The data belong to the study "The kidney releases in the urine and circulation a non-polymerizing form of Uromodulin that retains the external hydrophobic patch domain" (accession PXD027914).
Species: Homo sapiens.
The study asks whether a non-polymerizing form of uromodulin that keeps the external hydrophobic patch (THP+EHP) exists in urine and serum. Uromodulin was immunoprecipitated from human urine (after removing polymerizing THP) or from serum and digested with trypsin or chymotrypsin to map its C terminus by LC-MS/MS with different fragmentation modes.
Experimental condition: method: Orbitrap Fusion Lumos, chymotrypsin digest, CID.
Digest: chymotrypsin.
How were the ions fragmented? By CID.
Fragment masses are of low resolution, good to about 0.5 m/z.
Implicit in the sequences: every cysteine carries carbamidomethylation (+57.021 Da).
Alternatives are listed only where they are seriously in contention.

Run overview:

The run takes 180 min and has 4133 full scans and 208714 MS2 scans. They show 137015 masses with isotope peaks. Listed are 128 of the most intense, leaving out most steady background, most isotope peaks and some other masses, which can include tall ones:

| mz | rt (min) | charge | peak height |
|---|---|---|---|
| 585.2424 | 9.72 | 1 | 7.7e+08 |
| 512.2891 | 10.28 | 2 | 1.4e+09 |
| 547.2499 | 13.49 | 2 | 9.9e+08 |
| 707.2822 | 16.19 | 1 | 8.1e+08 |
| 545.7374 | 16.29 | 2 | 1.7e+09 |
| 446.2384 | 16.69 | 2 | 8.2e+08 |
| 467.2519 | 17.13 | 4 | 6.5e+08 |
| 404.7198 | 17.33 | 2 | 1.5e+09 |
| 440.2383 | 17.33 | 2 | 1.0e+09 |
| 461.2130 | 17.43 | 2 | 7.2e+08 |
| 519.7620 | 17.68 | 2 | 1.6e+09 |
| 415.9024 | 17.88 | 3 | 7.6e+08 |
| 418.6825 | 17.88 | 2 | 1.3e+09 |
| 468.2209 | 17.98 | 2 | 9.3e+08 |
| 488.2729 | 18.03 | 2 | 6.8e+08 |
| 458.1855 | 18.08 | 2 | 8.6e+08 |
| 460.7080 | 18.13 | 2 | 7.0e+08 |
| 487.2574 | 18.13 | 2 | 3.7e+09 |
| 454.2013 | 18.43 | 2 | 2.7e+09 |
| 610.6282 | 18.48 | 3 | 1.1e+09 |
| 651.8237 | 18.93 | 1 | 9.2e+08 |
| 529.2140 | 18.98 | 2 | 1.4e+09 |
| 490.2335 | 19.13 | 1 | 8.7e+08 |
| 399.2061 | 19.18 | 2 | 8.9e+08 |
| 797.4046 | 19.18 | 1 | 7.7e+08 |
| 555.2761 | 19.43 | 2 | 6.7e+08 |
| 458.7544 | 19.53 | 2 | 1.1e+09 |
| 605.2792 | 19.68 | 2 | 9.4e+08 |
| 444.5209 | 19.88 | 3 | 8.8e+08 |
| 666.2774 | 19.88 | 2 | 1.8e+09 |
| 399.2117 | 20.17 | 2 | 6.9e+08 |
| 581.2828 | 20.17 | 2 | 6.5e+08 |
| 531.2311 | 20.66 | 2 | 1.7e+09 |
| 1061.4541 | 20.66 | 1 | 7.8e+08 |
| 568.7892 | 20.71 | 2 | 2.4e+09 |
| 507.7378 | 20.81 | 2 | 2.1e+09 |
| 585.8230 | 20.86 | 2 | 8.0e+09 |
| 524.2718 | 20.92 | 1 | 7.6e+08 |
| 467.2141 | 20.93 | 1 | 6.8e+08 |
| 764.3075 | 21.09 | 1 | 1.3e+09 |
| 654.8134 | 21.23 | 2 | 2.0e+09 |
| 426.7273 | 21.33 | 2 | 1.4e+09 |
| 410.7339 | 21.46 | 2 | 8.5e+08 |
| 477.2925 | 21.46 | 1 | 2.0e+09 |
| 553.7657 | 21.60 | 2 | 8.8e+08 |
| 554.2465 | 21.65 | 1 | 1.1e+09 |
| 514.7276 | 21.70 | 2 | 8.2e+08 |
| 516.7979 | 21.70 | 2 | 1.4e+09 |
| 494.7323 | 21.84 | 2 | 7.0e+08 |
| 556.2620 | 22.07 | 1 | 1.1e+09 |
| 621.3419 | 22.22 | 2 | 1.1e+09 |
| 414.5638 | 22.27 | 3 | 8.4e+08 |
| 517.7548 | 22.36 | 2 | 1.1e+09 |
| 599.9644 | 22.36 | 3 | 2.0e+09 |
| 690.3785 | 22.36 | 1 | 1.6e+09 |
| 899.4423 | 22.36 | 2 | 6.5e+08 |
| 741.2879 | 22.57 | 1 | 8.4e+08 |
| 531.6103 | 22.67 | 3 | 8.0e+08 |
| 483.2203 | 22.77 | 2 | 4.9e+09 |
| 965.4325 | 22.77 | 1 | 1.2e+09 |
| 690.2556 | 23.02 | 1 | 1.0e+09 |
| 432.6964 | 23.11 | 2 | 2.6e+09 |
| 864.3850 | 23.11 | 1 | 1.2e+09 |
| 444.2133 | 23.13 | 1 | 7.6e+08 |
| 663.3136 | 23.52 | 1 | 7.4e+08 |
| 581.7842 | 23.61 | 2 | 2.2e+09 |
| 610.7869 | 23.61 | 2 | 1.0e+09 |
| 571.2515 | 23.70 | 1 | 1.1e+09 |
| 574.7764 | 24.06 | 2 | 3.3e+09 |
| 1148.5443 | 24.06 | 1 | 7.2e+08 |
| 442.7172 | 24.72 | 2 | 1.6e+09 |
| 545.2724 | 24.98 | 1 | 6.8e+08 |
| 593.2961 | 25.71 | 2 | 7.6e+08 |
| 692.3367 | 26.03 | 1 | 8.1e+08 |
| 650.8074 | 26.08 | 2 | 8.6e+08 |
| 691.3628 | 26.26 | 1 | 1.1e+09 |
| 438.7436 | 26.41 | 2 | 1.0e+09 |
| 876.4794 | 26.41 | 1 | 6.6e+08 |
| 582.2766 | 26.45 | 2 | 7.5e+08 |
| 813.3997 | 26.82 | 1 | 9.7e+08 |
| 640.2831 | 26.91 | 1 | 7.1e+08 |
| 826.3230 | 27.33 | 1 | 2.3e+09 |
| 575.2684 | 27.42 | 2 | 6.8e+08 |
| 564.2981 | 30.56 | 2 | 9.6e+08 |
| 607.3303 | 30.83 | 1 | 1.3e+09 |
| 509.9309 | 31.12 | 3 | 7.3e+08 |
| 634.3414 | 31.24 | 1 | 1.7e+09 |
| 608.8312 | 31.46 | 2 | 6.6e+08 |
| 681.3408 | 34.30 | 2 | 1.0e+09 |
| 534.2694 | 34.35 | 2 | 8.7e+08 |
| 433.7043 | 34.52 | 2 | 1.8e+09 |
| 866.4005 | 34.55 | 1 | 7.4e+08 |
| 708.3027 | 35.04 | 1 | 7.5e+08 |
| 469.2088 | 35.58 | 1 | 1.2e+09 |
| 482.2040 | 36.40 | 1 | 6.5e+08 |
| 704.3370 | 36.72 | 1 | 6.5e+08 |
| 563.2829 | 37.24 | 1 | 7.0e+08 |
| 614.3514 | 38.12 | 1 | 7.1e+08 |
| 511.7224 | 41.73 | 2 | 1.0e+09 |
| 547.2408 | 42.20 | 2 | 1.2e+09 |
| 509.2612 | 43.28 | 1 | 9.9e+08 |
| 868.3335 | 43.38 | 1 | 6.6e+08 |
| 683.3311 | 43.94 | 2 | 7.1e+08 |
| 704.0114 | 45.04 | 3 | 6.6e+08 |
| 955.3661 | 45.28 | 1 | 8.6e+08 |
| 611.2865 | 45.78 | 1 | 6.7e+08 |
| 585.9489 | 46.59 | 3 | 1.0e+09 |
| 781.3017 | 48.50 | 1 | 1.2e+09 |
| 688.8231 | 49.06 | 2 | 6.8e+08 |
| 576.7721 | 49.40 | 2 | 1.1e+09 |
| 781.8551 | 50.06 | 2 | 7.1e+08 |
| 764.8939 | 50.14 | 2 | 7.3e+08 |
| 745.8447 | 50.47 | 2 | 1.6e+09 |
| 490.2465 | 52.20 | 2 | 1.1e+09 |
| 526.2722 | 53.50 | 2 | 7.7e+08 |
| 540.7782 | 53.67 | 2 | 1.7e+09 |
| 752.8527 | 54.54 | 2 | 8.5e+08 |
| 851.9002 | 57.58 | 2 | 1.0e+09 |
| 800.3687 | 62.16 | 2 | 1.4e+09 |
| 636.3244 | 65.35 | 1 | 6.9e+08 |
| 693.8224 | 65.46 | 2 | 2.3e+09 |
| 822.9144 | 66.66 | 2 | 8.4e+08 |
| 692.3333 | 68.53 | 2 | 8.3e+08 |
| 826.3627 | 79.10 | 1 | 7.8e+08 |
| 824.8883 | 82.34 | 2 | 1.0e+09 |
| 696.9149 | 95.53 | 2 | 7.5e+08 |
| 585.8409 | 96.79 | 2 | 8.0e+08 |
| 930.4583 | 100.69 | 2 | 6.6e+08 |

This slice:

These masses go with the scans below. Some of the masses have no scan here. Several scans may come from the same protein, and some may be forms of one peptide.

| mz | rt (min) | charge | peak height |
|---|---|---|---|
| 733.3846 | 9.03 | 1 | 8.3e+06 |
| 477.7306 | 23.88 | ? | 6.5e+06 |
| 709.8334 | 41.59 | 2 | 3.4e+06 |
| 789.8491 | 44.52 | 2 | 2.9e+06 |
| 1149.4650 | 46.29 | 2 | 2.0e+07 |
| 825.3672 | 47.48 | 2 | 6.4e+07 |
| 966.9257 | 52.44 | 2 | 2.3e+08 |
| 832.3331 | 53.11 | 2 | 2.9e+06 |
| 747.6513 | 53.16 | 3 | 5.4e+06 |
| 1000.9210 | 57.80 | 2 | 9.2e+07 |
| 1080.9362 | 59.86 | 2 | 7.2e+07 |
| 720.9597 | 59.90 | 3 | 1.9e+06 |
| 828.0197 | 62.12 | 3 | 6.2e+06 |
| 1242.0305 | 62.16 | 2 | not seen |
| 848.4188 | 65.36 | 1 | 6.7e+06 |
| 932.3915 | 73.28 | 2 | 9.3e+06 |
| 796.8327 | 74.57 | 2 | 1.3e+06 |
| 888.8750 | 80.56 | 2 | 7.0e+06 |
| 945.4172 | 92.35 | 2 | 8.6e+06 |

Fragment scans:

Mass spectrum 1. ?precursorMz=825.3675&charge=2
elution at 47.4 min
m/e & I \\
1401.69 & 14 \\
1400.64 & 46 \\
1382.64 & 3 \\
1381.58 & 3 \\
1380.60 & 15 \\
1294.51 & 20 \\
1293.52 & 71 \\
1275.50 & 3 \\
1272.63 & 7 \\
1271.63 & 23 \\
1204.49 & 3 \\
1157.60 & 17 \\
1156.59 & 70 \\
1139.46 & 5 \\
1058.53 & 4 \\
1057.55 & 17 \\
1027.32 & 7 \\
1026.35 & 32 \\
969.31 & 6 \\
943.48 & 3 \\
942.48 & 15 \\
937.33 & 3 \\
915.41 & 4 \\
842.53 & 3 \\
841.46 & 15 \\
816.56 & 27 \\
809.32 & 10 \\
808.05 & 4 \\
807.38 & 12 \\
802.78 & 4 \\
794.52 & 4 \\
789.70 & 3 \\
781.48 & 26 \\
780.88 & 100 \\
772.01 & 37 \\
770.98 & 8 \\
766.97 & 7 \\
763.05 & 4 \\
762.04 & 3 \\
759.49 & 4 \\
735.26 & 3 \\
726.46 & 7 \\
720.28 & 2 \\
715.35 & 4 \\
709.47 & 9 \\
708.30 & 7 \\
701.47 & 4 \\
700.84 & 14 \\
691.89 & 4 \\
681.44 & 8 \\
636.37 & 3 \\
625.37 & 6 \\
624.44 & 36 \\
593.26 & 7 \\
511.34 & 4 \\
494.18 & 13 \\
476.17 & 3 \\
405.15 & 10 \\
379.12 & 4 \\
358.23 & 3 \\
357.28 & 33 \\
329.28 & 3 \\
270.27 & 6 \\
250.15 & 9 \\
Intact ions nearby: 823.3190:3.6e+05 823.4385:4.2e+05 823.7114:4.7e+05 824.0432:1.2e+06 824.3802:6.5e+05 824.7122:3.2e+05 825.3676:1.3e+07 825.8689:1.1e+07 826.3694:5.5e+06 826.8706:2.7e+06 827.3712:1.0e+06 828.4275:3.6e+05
Annotation:
y2	250.15
b2	270.27
a3	329.28
b3	357.28
b3 isotope	358.23
y3	379.12
y4-H2O	476.17
y4	494.18
b5	511.34
y5	593.26
b6	624.44
b6 isotope	625.37
b7	681.44
b13 2+	700.84
y6	708.30
b14-H2O 2+	772.01
b14 2+	780.88
y7	809.32
parent-H2O 2+	816.56
b8	841.46
b8 isotope	842.53
b9	942.48
b9 isotope	943.48
y8	969.31
y9	1026.35
y9 isotope	1027.32
b10	1057.55
b10 isotope	1058.53
y10	1139.46
b11	1156.59
b11 isotope	1157.60
b12	1271.63
b12 isotope	1272.63
y12-H2O	1275.50
y12	1293.52
y12 isotope	1294.51
y13	1380.60
y13 isotope	1381.58
b13	1400.64
b13 isotope	1401.69
Peptide candidates:
* RLSPGLGCTDVDECA | 99%
Source protein: Uromodulin (UMOD, P07911)

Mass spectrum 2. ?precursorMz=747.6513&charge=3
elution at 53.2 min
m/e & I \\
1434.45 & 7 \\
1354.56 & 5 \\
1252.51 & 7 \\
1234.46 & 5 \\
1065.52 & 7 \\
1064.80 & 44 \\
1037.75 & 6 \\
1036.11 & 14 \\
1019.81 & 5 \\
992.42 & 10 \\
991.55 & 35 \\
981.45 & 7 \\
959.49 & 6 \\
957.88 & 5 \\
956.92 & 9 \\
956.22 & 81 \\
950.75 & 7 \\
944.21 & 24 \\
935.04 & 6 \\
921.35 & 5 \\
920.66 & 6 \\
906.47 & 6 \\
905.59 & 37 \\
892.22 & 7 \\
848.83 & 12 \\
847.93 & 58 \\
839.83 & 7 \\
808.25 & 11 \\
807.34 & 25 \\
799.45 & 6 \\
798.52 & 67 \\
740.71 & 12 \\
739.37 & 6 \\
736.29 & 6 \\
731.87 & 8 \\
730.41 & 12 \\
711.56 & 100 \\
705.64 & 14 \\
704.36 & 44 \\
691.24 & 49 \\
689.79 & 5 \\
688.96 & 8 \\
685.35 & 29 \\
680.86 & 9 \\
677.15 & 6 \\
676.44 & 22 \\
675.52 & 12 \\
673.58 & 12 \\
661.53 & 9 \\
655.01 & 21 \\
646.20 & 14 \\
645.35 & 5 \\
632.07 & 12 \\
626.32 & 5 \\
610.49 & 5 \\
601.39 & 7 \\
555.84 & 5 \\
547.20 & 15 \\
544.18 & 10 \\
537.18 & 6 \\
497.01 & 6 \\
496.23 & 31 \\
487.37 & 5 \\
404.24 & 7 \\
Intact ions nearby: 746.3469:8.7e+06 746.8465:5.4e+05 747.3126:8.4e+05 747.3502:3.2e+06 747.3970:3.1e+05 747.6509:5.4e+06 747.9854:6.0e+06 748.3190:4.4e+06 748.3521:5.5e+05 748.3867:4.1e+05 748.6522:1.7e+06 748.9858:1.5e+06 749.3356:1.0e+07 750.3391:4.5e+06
Annotation:
y9 2+	496.23
b5	547.20
b6	646.20
y12 2+	676.44
y18 3+	691.24
y13-H2O 2+	731.87
y13 2+	740.71
y14 2+	798.52
y15 2+	847.93
y16 2+	905.59
y17 2+	956.22
y9	991.55
y9 isotope	992.42
b18 2+	1019.81
y18 2+	1036.11
y19 2+	1064.80
Peptide candidates:
* LGCTDVDECAEPGLSHCHAL | 99%
Source protein: Uromodulin (UMOD, P07911)

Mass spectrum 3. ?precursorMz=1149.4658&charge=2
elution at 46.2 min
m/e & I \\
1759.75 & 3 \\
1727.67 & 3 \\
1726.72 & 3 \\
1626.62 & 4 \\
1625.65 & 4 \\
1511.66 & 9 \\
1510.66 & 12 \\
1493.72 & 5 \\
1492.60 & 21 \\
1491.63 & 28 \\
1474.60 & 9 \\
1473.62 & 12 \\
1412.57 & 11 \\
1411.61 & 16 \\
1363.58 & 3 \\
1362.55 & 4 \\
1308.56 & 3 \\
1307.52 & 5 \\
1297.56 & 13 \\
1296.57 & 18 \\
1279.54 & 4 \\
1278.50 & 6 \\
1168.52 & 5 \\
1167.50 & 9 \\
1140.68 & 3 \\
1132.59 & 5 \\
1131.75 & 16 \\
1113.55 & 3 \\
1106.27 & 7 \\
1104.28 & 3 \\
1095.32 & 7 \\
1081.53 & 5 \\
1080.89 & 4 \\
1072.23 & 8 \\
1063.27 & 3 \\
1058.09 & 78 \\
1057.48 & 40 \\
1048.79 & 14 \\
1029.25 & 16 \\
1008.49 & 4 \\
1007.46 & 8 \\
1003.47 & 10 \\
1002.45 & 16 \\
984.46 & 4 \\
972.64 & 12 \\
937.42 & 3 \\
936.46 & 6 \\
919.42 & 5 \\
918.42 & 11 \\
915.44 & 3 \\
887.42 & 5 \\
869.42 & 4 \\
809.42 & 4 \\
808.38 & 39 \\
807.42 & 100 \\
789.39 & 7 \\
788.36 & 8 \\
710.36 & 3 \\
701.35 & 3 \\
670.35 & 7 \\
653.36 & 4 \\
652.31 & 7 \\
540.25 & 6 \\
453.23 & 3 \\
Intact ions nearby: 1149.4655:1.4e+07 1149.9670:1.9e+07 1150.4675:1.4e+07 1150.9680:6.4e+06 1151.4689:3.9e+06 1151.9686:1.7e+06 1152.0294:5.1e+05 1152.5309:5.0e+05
Annotation:
y3	453.23
y4	540.25
y5	653.36
y6	710.36
b8	788.36
y7	807.42
y7 isotope	808.38
b9-H2O	869.42
b9	887.42
y8-H2O	918.42
y8	936.46
y8 isotope	937.42
y17 2+	972.64
b10-H2O	984.46
b10	1002.45
b10 isotope	1003.47
y9	1007.46
y9 isotope	1008.49
y18 2+	1029.25
y19 2+	1057.48
b20 2+	1072.23
b11-H2O	1113.55
parent-H2O 2+	1140.68
y10	1167.50
y10 isotope	1168.52
y11-H2O	1278.50
y11-H2O isotope	1279.54
y11	1296.57
y11 isotope	1297.56
b13	1362.55
b13 isotope	1363.58
y12	1411.61
y12 isotope	1412.57
b14-H2O	1473.62
b14-H2O isotope	1474.60
b14	1491.63
y13	1510.66
y13 isotope	1511.66
y14	1625.65
y14 isotope	1626.62
y15	1726.72
y15 isotope	1727.67
Peptide candidates:
* SPGLGCTDVDECAEPGLSHCH | 99%
Source protein: Uromodulin (UMOD, P07911)

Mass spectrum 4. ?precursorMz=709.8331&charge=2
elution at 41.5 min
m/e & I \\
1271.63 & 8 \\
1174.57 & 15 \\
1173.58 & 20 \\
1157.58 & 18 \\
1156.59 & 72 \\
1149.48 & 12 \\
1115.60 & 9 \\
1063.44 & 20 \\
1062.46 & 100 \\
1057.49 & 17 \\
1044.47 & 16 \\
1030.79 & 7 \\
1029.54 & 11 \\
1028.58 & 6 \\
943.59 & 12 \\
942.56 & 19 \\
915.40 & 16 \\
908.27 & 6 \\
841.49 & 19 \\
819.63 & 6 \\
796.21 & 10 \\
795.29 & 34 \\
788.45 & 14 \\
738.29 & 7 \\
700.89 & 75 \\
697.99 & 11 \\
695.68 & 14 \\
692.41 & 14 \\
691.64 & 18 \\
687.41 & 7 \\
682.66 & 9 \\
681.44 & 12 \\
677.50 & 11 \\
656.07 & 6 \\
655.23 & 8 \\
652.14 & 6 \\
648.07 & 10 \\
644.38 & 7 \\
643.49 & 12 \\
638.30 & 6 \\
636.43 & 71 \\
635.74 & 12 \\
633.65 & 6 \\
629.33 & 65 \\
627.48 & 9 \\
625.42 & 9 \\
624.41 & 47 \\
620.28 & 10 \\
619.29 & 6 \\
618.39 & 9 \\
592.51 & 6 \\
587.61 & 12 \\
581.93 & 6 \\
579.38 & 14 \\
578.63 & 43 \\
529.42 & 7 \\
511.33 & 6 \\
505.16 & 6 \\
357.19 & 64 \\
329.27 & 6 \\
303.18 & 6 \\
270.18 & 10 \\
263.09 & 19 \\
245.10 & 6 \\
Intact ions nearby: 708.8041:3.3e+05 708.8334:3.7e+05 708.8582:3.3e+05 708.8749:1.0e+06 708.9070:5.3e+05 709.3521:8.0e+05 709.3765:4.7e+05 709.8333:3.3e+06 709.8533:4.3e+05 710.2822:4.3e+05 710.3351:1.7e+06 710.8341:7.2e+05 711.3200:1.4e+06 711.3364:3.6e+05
Compared with scan 1, the neutral mass is about 231.07 Da lighter. Recurring here: that scan's b5, b6, b7, b8, b9, b10, b11 and b12. Moved by the same mass: scan 1's y4 to 263.09 (y2 here), y8 to 738.29 (y6 here), y9 to 795.29 (y7 here), y10 to 908.27 (y8 here), y12 to 1062.46 (y10 here).
Annotation:
y2-H2O	245.10
y2	263.09
b2	270.18
a3	329.27
b3	357.19
b5	511.33
b10 2+	529.42
b6	624.41
b6 isotope	625.42
b12 2+	636.43
b7	681.44
parent-H2O 2+	700.89
y6	738.29
y7	795.29
y7 isotope	796.21
b8	841.49
y8	908.27
b9	942.56
b9 isotope	943.59
a10	1029.54
y10-H2O	1044.47
b10	1057.49
y10	1062.46
y10 isotope	1063.44
y11	1149.48
b11	1156.59
b11 isotope	1157.58
b12	1271.63
Peptide candidates:
* RLSPGLGCTDVDE | 99%
Source protein: Uromodulin (UMOD, P07911)

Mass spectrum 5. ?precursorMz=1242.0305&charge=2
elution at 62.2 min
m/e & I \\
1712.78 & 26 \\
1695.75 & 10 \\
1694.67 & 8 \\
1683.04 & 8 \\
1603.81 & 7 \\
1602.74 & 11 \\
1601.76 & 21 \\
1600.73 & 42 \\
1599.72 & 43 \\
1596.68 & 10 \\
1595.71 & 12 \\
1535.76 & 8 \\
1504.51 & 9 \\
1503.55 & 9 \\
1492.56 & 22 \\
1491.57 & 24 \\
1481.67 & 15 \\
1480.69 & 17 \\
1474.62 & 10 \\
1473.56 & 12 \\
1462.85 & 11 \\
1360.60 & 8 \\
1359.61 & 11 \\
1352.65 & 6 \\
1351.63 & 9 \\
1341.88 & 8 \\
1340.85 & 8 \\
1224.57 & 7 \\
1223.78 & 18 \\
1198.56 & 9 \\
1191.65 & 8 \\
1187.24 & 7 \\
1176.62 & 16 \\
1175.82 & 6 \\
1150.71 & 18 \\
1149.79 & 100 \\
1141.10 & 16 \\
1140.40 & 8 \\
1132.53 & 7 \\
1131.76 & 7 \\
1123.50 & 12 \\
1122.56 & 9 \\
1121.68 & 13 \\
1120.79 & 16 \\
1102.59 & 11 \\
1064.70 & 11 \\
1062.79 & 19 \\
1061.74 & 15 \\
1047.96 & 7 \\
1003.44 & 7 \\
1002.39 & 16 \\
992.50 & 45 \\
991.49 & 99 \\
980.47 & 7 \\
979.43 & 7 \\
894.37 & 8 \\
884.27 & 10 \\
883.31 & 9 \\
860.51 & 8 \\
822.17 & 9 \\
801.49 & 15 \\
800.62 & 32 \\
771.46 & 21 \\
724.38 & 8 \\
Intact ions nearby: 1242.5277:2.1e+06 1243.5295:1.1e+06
Annotation:
y6	724.38
y8	894.37
y9	991.49
y9 isotope	992.50
b10	1002.39
b10 isotope	1003.44
y19 2+	1064.70
y10-H2O	1102.59
y21 2+	1149.79
y11	1191.65
y12	1351.63
y12 isotope	1352.65
b14-H2O	1473.56
b14-H2O isotope	1474.62
y13	1480.69
y13 isotope	1481.67
b14	1491.57
b14 isotope	1492.56
y14	1595.71
y14 isotope	1596.68
y15	1694.67
y15 isotope	1695.75
Peptide candidates:
* SPGLGCTDVDECAEPGLSHCHAL isolated at M+1 | 99%
Source protein: Uromodulin (UMOD, P07911)

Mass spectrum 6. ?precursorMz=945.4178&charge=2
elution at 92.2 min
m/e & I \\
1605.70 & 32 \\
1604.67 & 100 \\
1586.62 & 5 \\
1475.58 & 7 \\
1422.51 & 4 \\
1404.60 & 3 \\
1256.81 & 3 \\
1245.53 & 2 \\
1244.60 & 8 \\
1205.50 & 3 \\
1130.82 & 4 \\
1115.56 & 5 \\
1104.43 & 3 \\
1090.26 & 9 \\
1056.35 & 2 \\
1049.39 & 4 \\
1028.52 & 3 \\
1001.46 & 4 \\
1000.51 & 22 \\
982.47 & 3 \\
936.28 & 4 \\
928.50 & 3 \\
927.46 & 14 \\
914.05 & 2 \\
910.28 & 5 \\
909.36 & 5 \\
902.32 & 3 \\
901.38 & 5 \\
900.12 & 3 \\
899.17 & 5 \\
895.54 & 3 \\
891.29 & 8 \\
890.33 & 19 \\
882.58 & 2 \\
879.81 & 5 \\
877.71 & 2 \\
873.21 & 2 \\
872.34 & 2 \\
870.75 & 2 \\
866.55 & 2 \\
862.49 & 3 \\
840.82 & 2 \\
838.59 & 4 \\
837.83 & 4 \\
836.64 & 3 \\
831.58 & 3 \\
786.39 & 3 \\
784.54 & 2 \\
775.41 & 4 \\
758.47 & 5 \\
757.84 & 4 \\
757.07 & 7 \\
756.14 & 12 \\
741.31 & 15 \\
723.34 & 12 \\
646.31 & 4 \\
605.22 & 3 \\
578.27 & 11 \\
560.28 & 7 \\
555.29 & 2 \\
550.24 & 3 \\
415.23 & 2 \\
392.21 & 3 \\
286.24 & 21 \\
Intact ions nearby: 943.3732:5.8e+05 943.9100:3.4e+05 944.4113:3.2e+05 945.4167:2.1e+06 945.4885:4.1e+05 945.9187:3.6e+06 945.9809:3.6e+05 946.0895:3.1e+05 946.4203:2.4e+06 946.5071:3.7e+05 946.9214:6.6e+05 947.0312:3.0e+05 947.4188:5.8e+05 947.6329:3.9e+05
Annotation:
y3	286.24
y4	415.23
y6	646.31
a8	758.47
y7	775.41
b8	786.39
y8-H2O	872.34
y8	890.33
y8 isotope	891.29
b9	901.38
b9 isotope	902.32
b10-H2O	982.47
b10	1000.51
b10 isotope	1001.46
y10	1104.43
b11	1115.56
y11	1205.50
b12	1244.60
b12 isotope	1245.53
y13	1422.51
b14	1475.58
b15-H2O	1586.62
b15	1604.67
b15 isotope	1605.70
Peptide candidates:
* LSPGLGCTDVDECAEPGL | 99%
Source protein: Uromodulin (UMOD, P07911)

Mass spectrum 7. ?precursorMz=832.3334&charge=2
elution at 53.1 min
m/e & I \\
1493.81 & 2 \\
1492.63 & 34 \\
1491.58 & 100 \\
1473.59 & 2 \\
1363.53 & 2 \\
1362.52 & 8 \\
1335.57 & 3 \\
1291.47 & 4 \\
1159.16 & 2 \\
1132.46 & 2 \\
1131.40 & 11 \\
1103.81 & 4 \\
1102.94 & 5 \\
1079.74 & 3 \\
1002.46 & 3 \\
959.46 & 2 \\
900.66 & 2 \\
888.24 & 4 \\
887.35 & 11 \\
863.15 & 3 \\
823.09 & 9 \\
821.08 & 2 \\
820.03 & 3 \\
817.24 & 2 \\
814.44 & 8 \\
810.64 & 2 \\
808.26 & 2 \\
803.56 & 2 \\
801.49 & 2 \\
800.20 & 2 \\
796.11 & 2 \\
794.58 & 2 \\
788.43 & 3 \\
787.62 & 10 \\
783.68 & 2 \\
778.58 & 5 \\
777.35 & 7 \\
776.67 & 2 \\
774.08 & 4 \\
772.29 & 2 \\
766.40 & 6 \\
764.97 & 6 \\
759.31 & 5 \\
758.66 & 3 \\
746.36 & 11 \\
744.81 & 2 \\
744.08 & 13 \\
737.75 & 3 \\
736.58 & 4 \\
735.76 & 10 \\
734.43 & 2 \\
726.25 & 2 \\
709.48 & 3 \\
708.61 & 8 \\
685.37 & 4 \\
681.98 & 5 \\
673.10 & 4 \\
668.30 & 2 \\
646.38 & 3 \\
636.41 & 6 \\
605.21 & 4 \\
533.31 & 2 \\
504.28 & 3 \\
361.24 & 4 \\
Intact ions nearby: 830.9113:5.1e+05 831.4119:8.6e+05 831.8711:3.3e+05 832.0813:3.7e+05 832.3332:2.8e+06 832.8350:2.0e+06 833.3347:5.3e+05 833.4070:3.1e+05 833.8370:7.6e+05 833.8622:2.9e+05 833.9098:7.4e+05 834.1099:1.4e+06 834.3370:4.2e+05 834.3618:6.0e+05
Compared with scan 3, the neutral mass is about 634.26 Da lighter. The peaks in common include that scan's b9, b10, b13 and b14. Shifted by that mass: scan 3's y10 to 533.31 (y5 here), y12 to 777.35 (y7 here).
Annotation:
y5	533.31
y7-H2O	759.31
y7	777.35
parent-H2O 2+	823.09
b9	887.35
b9 isotope	888.24
b10	1002.46
b11	1131.40
b11 isotope	1132.46
b13	1362.52
b13 isotope	1363.53
b14-H2O	1473.59
b14	1491.58
b14 isotope	1492.63
Peptide candidates:
* SPGLGCTDVDECAEPG | 99%
Source protein: Uromodulin (UMOD, P07911)

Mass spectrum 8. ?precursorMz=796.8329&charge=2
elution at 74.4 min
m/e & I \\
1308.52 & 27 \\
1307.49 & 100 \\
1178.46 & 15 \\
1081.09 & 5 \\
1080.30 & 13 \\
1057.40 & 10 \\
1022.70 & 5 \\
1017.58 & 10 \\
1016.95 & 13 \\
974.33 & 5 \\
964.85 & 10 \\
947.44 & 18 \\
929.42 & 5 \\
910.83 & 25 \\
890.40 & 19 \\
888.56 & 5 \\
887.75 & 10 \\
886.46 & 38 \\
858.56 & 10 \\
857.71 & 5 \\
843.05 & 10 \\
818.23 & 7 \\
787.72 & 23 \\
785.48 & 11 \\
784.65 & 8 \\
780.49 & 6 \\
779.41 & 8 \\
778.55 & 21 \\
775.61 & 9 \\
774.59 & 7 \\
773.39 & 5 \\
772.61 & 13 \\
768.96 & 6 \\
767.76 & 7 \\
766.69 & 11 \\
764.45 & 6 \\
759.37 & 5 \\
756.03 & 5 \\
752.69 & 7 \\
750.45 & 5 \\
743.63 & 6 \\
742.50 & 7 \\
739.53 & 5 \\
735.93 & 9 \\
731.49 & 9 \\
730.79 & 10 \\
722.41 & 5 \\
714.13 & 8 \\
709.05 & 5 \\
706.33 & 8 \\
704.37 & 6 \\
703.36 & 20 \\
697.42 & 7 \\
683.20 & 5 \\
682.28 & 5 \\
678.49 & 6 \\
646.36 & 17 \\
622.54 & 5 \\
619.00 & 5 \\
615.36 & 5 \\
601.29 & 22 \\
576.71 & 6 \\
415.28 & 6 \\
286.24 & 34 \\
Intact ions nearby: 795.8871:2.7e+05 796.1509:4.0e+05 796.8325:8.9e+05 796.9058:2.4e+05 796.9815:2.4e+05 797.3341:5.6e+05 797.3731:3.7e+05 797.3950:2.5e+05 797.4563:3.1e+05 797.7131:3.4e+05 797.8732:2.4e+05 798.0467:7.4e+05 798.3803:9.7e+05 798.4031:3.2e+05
Relative to scan 6, this peptide measures about 297.17 Da lighter. Recurring here: that scan's y3, y4, y6 and y8. Shifted by that mass: scan 6's b10 to 703.36 (b7 here), b11 to 818.23 (b8 here), b12 to 947.44 (b9 here), b14 to 1178.46 (b11 here), b15 to 1307.49 (b12 here).
Annotation:
y3	286.24
y4	415.28
y6	646.36
b7	703.36
b7 isotope	704.37
parent-H2O 2+	787.72
b8	818.23
y8	890.40
b9-H2O	929.42
b9	947.44
b11	1178.46
b12	1307.49
b12 isotope	1308.52
Peptide candidates:
* GLGCTDVDECAEPGL | 90%
Source protein: Uromodulin (UMOD, P07911)

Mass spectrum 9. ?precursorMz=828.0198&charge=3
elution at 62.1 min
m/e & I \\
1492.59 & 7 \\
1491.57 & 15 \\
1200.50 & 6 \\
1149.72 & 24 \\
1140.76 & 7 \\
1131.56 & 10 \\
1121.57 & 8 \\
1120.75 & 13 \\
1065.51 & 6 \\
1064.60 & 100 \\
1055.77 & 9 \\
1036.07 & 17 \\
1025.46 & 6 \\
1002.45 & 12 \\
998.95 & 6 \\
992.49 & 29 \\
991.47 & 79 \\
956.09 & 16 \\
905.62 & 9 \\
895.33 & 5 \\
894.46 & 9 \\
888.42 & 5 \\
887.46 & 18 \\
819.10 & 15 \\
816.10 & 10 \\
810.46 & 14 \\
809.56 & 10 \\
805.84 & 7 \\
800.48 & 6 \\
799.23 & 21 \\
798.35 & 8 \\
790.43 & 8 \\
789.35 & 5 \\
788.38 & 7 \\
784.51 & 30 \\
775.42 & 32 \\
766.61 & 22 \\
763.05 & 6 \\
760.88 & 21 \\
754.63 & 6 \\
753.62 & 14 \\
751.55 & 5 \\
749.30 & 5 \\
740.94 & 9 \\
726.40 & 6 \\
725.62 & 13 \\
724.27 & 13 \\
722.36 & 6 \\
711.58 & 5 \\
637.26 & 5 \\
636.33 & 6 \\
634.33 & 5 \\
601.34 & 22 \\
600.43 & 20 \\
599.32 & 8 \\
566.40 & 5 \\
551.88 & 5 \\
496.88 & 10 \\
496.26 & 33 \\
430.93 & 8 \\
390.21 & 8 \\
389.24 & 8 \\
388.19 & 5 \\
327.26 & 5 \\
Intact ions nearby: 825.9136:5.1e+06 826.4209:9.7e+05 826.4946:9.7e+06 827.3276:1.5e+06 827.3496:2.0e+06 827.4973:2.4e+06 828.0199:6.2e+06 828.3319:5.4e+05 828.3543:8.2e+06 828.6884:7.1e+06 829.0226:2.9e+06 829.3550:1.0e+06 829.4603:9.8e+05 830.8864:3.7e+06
Relative to scan 3, the neutral mass is about 184.12 Da heavier. The peaks in common include scan 3's b8, b9, b10 and b14. Shifted by that mass, divided by the ion's charge: that scan's y4 to 724.27 (y6 here), y6 to 894.46 (y8 here), y7 to 991.47 (y9 here), y17 2+ to 1064.60 (y19 2+ here), y19 2+ to 1149.72 (y21 2+ here).
Annotation:
a4	327.26
y9 2+	496.26
b11 2+	566.40
y6	724.27
y13 2+	740.94
b21 3+ or y21-H2O 3+	760.88
b22 3+	784.51
b8	788.38
y14 2+	798.35
y22 3+	799.23
b9	887.46
b9 isotope	888.42
y8	894.46
y8 isotope	895.33
y16 2+	905.62
y17 2+	956.09
y9	991.47
y9 isotope	992.49
b10	1002.45
y18 2+	1036.07
y19 2+	1064.60
y10 or y20 2+	1120.75
b11 or b21-H2O 2+	1131.56
y21 2+	1149.72
b14	1491.57
b14 isotope	1492.59
Peptide candidates:
* SPGLGCTDVDECAEPGLSHCHAL | 99%
Source protein: Uromodulin (UMOD, P07911)

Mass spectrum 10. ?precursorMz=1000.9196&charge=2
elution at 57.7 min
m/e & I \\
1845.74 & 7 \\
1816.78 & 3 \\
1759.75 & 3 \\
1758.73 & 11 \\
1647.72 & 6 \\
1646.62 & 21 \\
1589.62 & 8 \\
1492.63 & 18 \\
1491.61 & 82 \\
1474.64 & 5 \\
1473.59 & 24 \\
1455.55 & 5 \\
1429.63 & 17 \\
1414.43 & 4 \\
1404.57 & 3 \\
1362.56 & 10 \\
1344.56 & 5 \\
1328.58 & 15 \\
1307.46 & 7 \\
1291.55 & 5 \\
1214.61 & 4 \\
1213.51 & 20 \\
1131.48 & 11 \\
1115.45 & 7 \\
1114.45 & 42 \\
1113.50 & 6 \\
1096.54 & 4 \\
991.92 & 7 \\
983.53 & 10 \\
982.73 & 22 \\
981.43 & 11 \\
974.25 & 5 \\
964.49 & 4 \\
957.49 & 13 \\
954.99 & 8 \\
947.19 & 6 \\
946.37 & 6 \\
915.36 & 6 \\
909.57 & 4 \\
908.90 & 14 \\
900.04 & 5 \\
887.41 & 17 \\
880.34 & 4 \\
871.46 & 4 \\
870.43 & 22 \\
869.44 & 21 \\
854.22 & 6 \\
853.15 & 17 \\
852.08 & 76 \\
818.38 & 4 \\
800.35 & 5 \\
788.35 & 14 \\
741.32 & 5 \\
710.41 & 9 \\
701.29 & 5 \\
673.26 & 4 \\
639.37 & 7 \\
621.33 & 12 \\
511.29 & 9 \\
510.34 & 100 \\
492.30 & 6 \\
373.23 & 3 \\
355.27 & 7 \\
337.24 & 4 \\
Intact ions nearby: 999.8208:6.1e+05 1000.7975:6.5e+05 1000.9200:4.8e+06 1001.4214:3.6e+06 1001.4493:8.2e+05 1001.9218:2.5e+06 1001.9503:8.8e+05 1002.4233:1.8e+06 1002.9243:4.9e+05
Compared with scan 3, the neutral mass is about 297.09 Da lighter. Recurring here: scan 3's b8, b9, b13 and b14. Moved by the same mass: that scan's y7 to 510.34 (y5 here), y8 to 639.37 (y6 here), y9 to 710.41 (y7 here), y10 to 870.43 (y8 here), y12 to 1114.45 (y10 here).
Annotation:
b4-H2O	337.24
b4	355.27
y5-H2O	492.30
y5	510.34
y5 isotope	511.29
y6-H2O	621.33
y6	639.37
b7	673.26
y7	710.41
b8	788.35
b9-H2O	869.44
y8	870.43
y8 isotope	871.46
y16 2+	880.34
b9	887.41
y17-H2O 2+	900.04
y17 2+	908.90
y18 2+	957.49
y9-H2O	981.43
parent-H2O 2+	991.92
y10-H2O	1096.54
b11-H2O	1113.50
y10	1114.45
y10 isotope	1115.45
b11	1131.48
y11	1213.51
y11 isotope	1214.61
b12	1291.55
y12	1328.58
b13-H2O	1344.56
b13	1362.56
y13	1429.63
b14-H2O	1473.59
b14-H2O isotope	1474.64
b14	1491.61
b14 isotope	1492.63
y14	1589.62
y15	1646.62
y15 isotope	1647.72
b17	1758.73
y17	1816.78
b18	1845.74
Peptide candidates:
* SPGLGCTDVDECAEPGLSH | 99%
Source protein: Uromodulin (UMOD, P07911)

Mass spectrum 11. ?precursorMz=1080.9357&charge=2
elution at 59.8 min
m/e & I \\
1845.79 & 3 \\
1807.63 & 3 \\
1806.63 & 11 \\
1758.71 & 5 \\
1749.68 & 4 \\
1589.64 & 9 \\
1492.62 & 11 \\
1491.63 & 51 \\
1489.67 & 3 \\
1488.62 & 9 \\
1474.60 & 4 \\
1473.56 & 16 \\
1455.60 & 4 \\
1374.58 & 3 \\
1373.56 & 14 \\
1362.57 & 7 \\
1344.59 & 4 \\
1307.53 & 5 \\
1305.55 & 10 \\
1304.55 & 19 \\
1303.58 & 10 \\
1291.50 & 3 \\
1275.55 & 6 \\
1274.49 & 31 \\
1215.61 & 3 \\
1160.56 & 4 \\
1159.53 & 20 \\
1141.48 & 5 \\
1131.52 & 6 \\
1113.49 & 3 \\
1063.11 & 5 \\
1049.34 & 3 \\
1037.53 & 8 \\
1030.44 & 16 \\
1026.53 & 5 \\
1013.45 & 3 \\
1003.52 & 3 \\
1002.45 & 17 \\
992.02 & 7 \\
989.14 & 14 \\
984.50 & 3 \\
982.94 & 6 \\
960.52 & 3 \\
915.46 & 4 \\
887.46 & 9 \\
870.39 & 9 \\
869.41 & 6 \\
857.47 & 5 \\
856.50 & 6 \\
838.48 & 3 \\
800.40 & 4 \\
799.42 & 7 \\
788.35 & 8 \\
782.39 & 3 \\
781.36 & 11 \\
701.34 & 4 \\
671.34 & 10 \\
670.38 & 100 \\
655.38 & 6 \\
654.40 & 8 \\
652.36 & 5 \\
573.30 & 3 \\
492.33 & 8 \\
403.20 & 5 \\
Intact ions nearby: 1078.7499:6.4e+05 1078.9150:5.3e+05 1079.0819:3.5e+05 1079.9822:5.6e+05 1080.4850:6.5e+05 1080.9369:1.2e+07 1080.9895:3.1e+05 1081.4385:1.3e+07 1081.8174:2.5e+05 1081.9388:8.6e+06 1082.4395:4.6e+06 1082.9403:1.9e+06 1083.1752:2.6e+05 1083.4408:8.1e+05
Against scan 3, this peptide measures about 137.06 Da lighter. Recurring here: that scan's b8, b9, b10, b13 and b14. Shifted by that mass: scan 3's y4 to 403.20 (y3 here), y6 to 573.30 (y5 here), y7 to 670.38 (y6 here), y8 to 799.42 (y7 here), y9 to 870.39 (y8 here).
Annotation:
y3	403.20
y5	573.30
y6-H2O	652.36
y6	670.38
y6 isotope	671.34
y7-H2O	781.36
b8	788.35
y7	799.42
y7 isotope	800.40
b9-H2O	869.41
y8	870.39
b9	887.46
y17 2+	960.52
b10-H2O	984.50
y18 2+	989.14
b10	1002.45
b10 isotope	1003.52
y9-NH3	1013.45
y9	1030.44
y19 2+	1037.53
b11-H2O	1113.49
b11	1131.52
y10-H2O	1141.48
y10	1159.53
y10 isotope	1160.56
y11	1274.49
y11 isotope	1275.55
b12	1291.50
b13-H2O	1344.59
b13	1362.57
y12	1373.56
y12 isotope	1374.58
b14-H2O	1473.56
y13	1488.62
y13 isotope	1489.67
b14	1491.63
b14 isotope	1492.62
y14	1589.64
y15	1749.68
b17	1758.71
y16	1806.63
y16 isotope	1807.63
b18	1845.79
Peptide candidates:
* SPGLGCTDVDECAEPGLSHC | 99%
Source protein: Uromodulin (UMOD, P07911)

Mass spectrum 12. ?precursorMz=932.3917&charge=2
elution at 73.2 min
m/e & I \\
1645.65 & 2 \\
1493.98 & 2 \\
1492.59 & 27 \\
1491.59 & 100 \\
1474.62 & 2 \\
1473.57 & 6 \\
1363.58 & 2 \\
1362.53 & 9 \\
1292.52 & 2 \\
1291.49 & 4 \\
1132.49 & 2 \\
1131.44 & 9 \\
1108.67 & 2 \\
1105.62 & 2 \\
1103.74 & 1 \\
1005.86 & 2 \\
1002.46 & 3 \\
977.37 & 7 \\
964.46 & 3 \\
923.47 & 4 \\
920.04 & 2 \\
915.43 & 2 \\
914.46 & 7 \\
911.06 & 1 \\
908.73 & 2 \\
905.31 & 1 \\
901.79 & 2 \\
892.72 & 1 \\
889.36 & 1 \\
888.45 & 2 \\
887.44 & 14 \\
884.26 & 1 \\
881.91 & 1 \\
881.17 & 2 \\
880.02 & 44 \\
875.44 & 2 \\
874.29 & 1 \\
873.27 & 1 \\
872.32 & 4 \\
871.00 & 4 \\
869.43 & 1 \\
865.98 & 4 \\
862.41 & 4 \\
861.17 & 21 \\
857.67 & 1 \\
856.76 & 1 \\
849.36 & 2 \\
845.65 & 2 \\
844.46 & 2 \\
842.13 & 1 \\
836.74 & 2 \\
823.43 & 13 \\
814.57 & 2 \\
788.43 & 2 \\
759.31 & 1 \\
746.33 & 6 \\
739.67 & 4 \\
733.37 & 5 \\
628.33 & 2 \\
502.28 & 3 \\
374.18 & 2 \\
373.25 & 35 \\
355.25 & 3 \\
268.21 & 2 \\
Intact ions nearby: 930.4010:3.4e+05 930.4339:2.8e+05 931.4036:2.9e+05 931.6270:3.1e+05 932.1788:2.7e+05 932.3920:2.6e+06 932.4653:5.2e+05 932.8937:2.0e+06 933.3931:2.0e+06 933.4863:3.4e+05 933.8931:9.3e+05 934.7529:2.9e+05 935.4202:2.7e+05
Relative to scan 10, the neutral mass is about 137.06 Da lighter. Shared peaks include scan 10's b9, b11, b12, b13 and b14. Shifted by that mass: scan 10's y5 to 373.25 (y4 here), y6 to 502.28 (y5 here), y8 to 733.37 (y7 here), y10 to 977.37 (y9 here).
Annotation:
y4	373.25
y4 isotope	374.18
y5	502.28
y7	733.37
y8	862.41
b9-H2O	869.43
b9	887.44
b9 isotope	888.45
parent-H2O 2+	923.47
y9	977.37
b10	1002.46
b11	1131.44
b11 isotope	1132.49
b12	1291.49
b13	1362.53
b13 isotope	1363.58
b14-H2O	1473.57
b14-H2O isotope	1474.62
b14	1491.59
b14 isotope	1492.59
b16	1645.65
Peptide candidates:
* SPGLGCTDVDECAEPGLS | 99%
Source protein: Uromodulin (UMOD, P07911)

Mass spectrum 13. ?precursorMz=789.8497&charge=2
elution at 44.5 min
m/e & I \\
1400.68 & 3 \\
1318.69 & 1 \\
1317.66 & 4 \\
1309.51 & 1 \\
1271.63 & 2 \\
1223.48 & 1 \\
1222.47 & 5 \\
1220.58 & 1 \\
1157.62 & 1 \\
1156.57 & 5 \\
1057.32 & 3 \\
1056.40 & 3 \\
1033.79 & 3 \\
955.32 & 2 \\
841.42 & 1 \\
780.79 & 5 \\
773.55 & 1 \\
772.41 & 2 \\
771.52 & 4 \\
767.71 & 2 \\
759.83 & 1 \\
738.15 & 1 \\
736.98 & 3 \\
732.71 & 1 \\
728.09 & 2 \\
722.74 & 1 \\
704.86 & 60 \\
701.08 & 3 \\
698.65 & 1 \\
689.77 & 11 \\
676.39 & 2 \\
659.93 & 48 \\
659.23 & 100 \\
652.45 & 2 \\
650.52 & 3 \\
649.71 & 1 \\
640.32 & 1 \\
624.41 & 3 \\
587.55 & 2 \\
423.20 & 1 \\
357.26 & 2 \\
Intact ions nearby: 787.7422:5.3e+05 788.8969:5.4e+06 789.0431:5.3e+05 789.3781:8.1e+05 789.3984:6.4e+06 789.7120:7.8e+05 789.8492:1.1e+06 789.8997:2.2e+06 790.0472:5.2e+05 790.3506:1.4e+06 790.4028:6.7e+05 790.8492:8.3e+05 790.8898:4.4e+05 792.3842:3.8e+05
Against scan 1, the neutral mass is about 71.04 Da lighter. The peaks in common include that scan's b3, b6, b8, b11, b12 and b13. Shifted by that mass: that scan's y9 to 955.32 (y8 here), y12 to 1222.47 (y11 here).
Annotation:
b3	357.26
b6	624.41
parent-H2O 2+	780.79
b8	841.42
y8	955.32
b11	1156.57
b11 isotope	1157.62
y11	1222.47
y11 isotope	1223.48
b12	1271.63
b13	1400.68
Peptide candidates:
* RLSPGLGCTDVDEC | 90%
Source protein: Uromodulin (UMOD, P07911)

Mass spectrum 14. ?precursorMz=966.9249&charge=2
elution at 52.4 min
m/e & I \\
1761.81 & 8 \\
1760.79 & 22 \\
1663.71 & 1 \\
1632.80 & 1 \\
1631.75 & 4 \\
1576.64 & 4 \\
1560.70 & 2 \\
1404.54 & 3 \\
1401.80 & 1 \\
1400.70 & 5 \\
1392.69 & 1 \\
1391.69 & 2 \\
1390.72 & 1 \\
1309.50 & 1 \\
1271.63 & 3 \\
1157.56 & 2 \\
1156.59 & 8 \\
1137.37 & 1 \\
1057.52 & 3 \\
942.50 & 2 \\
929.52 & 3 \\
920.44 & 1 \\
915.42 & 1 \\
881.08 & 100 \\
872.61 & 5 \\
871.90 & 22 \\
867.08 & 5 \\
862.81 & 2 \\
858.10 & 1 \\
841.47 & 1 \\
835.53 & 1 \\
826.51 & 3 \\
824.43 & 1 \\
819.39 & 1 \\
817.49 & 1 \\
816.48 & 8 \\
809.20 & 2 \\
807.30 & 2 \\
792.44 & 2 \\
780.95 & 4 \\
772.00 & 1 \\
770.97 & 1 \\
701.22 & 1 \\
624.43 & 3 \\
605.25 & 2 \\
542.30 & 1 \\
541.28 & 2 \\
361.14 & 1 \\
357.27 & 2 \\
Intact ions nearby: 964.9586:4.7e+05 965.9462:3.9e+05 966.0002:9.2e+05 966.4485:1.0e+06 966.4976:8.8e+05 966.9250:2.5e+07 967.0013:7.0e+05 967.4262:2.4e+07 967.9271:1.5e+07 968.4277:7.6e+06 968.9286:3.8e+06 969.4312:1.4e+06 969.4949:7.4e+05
Against scan 7, this peptide measures about 269.18 Da heavier. Shifted by that mass: that scan's b9 to 1156.59 (b11 here), b10 to 1271.63 (b12 here), b11 to 1400.70 (b13 here), b13 to 1631.75 (b15 here), b14 to 1760.79 (b16 here).
Annotation:
b3	357.27
b6	624.43
b14 2+	780.95
b15 2+	816.48
b8-NH3	824.43
b8	841.47
b16-H2O 2+	871.90
b16 2+	881.08
b17 2+	929.52
b9	942.50
b10	1057.52
b11	1156.59
b11 isotope	1157.56
b12	1271.63
b13	1400.70
b13 isotope	1401.80
y13-H2O	1404.54
b14	1560.70
y15	1576.64
b15	1631.75
b15 isotope	1632.80
b16	1760.79
b16 isotope	1761.81
Peptide candidates:
* RLSPGLGCTDVDECAEPG | 99%
Source protein: Uromodulin (UMOD, P07911)

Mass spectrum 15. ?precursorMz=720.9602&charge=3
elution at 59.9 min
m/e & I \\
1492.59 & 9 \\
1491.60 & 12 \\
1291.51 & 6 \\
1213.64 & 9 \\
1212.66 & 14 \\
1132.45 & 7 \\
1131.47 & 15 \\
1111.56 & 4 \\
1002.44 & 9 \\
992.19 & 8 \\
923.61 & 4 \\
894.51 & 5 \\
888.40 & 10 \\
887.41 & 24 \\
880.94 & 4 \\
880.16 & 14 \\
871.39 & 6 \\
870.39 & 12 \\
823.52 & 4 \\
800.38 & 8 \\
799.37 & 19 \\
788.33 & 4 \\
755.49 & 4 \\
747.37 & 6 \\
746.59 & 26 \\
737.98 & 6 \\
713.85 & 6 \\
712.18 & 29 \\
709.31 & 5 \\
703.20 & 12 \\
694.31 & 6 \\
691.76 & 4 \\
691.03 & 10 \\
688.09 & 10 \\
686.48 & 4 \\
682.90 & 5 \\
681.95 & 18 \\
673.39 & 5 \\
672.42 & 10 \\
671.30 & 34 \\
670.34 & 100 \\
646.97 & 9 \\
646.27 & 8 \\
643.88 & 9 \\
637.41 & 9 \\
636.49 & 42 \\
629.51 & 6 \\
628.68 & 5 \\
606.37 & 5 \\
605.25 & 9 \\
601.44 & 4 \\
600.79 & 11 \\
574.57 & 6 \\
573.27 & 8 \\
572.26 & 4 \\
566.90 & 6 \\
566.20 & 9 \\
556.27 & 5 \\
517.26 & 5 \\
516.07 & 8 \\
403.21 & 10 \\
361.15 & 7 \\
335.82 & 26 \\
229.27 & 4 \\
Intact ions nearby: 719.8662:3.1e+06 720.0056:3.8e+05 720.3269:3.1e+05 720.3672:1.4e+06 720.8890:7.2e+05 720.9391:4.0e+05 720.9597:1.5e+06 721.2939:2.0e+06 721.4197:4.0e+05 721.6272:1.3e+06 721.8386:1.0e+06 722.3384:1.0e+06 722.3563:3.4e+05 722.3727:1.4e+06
Same neutral mass as scan 11, at another charge and at about the same time. The peaks in common include that scan's b11, b12, b14, y3, y5, y6, y7 and y8.
Annotation:
y6 2+	335.82
y3	403.21
y9 2+ or y4	516.07
b11 2+	566.20
b6	572.26
y5	573.27
b12 2+	646.27
y6	670.34
y6 isotope	671.30
b13 2+	681.95
b14 2+	746.59
b8	788.33
y7	799.37
y7 isotope	800.38
b16 2+	823.52
y8	870.39
y8 isotope	871.39
b17 2+	880.16
b9	887.41
b9 isotope	888.40
b18 2+	923.61
b19 2+	992.19
b10	1002.44
b11	1131.47
b11 isotope	1132.45
b12	1291.51
b14	1491.60
b14 isotope	1492.59
Peptide candidates:
* SPGLGCTDVDECAEPGLSHC | 99%
Source protein: Uromodulin (UMOD, P07911)

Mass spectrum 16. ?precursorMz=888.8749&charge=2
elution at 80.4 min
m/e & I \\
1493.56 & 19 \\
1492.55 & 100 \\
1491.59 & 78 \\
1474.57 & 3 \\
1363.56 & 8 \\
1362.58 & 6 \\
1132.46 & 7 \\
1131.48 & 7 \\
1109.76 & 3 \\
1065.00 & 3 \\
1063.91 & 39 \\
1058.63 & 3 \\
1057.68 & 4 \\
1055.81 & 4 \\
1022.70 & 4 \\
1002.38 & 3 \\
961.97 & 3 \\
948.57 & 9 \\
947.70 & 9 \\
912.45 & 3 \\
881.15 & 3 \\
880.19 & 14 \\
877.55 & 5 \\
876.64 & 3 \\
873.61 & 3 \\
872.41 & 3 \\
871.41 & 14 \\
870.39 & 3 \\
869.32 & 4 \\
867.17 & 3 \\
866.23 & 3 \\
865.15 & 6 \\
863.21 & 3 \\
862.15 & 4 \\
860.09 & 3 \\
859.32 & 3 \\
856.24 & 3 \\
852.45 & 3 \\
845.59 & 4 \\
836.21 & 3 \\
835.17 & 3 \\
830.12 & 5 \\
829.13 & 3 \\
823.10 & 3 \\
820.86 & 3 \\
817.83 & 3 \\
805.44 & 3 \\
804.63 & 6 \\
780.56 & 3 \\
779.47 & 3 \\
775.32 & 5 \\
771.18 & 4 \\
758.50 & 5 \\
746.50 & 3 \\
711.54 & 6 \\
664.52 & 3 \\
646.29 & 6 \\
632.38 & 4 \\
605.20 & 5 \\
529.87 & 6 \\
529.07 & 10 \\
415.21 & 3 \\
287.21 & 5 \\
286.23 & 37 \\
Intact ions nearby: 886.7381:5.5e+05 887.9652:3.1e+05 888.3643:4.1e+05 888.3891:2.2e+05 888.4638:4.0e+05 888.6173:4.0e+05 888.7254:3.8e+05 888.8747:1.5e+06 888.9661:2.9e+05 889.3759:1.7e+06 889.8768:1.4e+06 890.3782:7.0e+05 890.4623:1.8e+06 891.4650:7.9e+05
Compared with scan 12, this peptide measures about 87.03 Da lighter. Recurring here: that scan's b10, b11, b13 and b14. Shifted by that mass: that scan's y4 to 286.23 (y3 here), y5 to 415.21 (y4 here), y7 to 646.29 (y6 here), y8 to 775.32 (y7 here).
Annotation:
y3	286.23
y4	415.21
y6	646.29
y7	775.32
b9-H2O	869.32
parent-H2O 2+	880.19
b10	1002.38
b11	1131.48
b13	1362.58
b14	1491.59
Peptide candidates:
* SPGLGCTDVDECAEPGL | 90%
Source protein: Uromodulin (UMOD, P07911)

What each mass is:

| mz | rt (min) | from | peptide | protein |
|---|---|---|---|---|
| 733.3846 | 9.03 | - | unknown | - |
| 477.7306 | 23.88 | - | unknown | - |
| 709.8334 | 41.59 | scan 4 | RLSPGLGCTDVDE | UMOD |
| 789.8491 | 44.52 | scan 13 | RLSPGLGCTDVDEC | UMOD |
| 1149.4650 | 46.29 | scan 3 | SPGLGCTDVDECAEPGLSHCH | UMOD |
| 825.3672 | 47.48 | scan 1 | RLSPGLGCTDVDECA | UMOD |
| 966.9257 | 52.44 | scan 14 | RLSPGLGCTDVDECAEPG | UMOD |
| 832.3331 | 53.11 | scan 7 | SPGLGCTDVDECAEPG | UMOD |
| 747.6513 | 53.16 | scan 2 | LGCTDVDECAEPGLSHCHAL | UMOD |
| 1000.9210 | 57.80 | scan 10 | SPGLGCTDVDECAEPGLSH | UMOD |
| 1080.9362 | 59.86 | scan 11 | SPGLGCTDVDECAEPGLSHC | UMOD |
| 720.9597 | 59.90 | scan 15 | SPGLGCTDVDECAEPGLSHC | UMOD |
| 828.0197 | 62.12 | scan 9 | SPGLGCTDVDECAEPGLSHCHAL | UMOD |
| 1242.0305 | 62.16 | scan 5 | SPGLGCTDVDECAEPGLSHCHAL isolated at M+1 | UMOD |
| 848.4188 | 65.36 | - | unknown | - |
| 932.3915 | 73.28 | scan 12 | SPGLGCTDVDECAEPGLS | UMOD |
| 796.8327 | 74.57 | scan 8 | GLGCTDVDECAEPGL | UMOD |
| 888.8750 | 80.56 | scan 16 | SPGLGCTDVDECAEPGL | UMOD |
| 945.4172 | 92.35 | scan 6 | LSPGLGCTDVDECAEPGL | UMOD |

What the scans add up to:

- Scans 1, 2, 3, 4, 5, 6, 7, 8, 9, 10, 11, 12, 13, 14, 15 and 16: 14 peptides of Uromodulin (UMOD, P07911). These scans cover residues 99-123 of its 640 residues.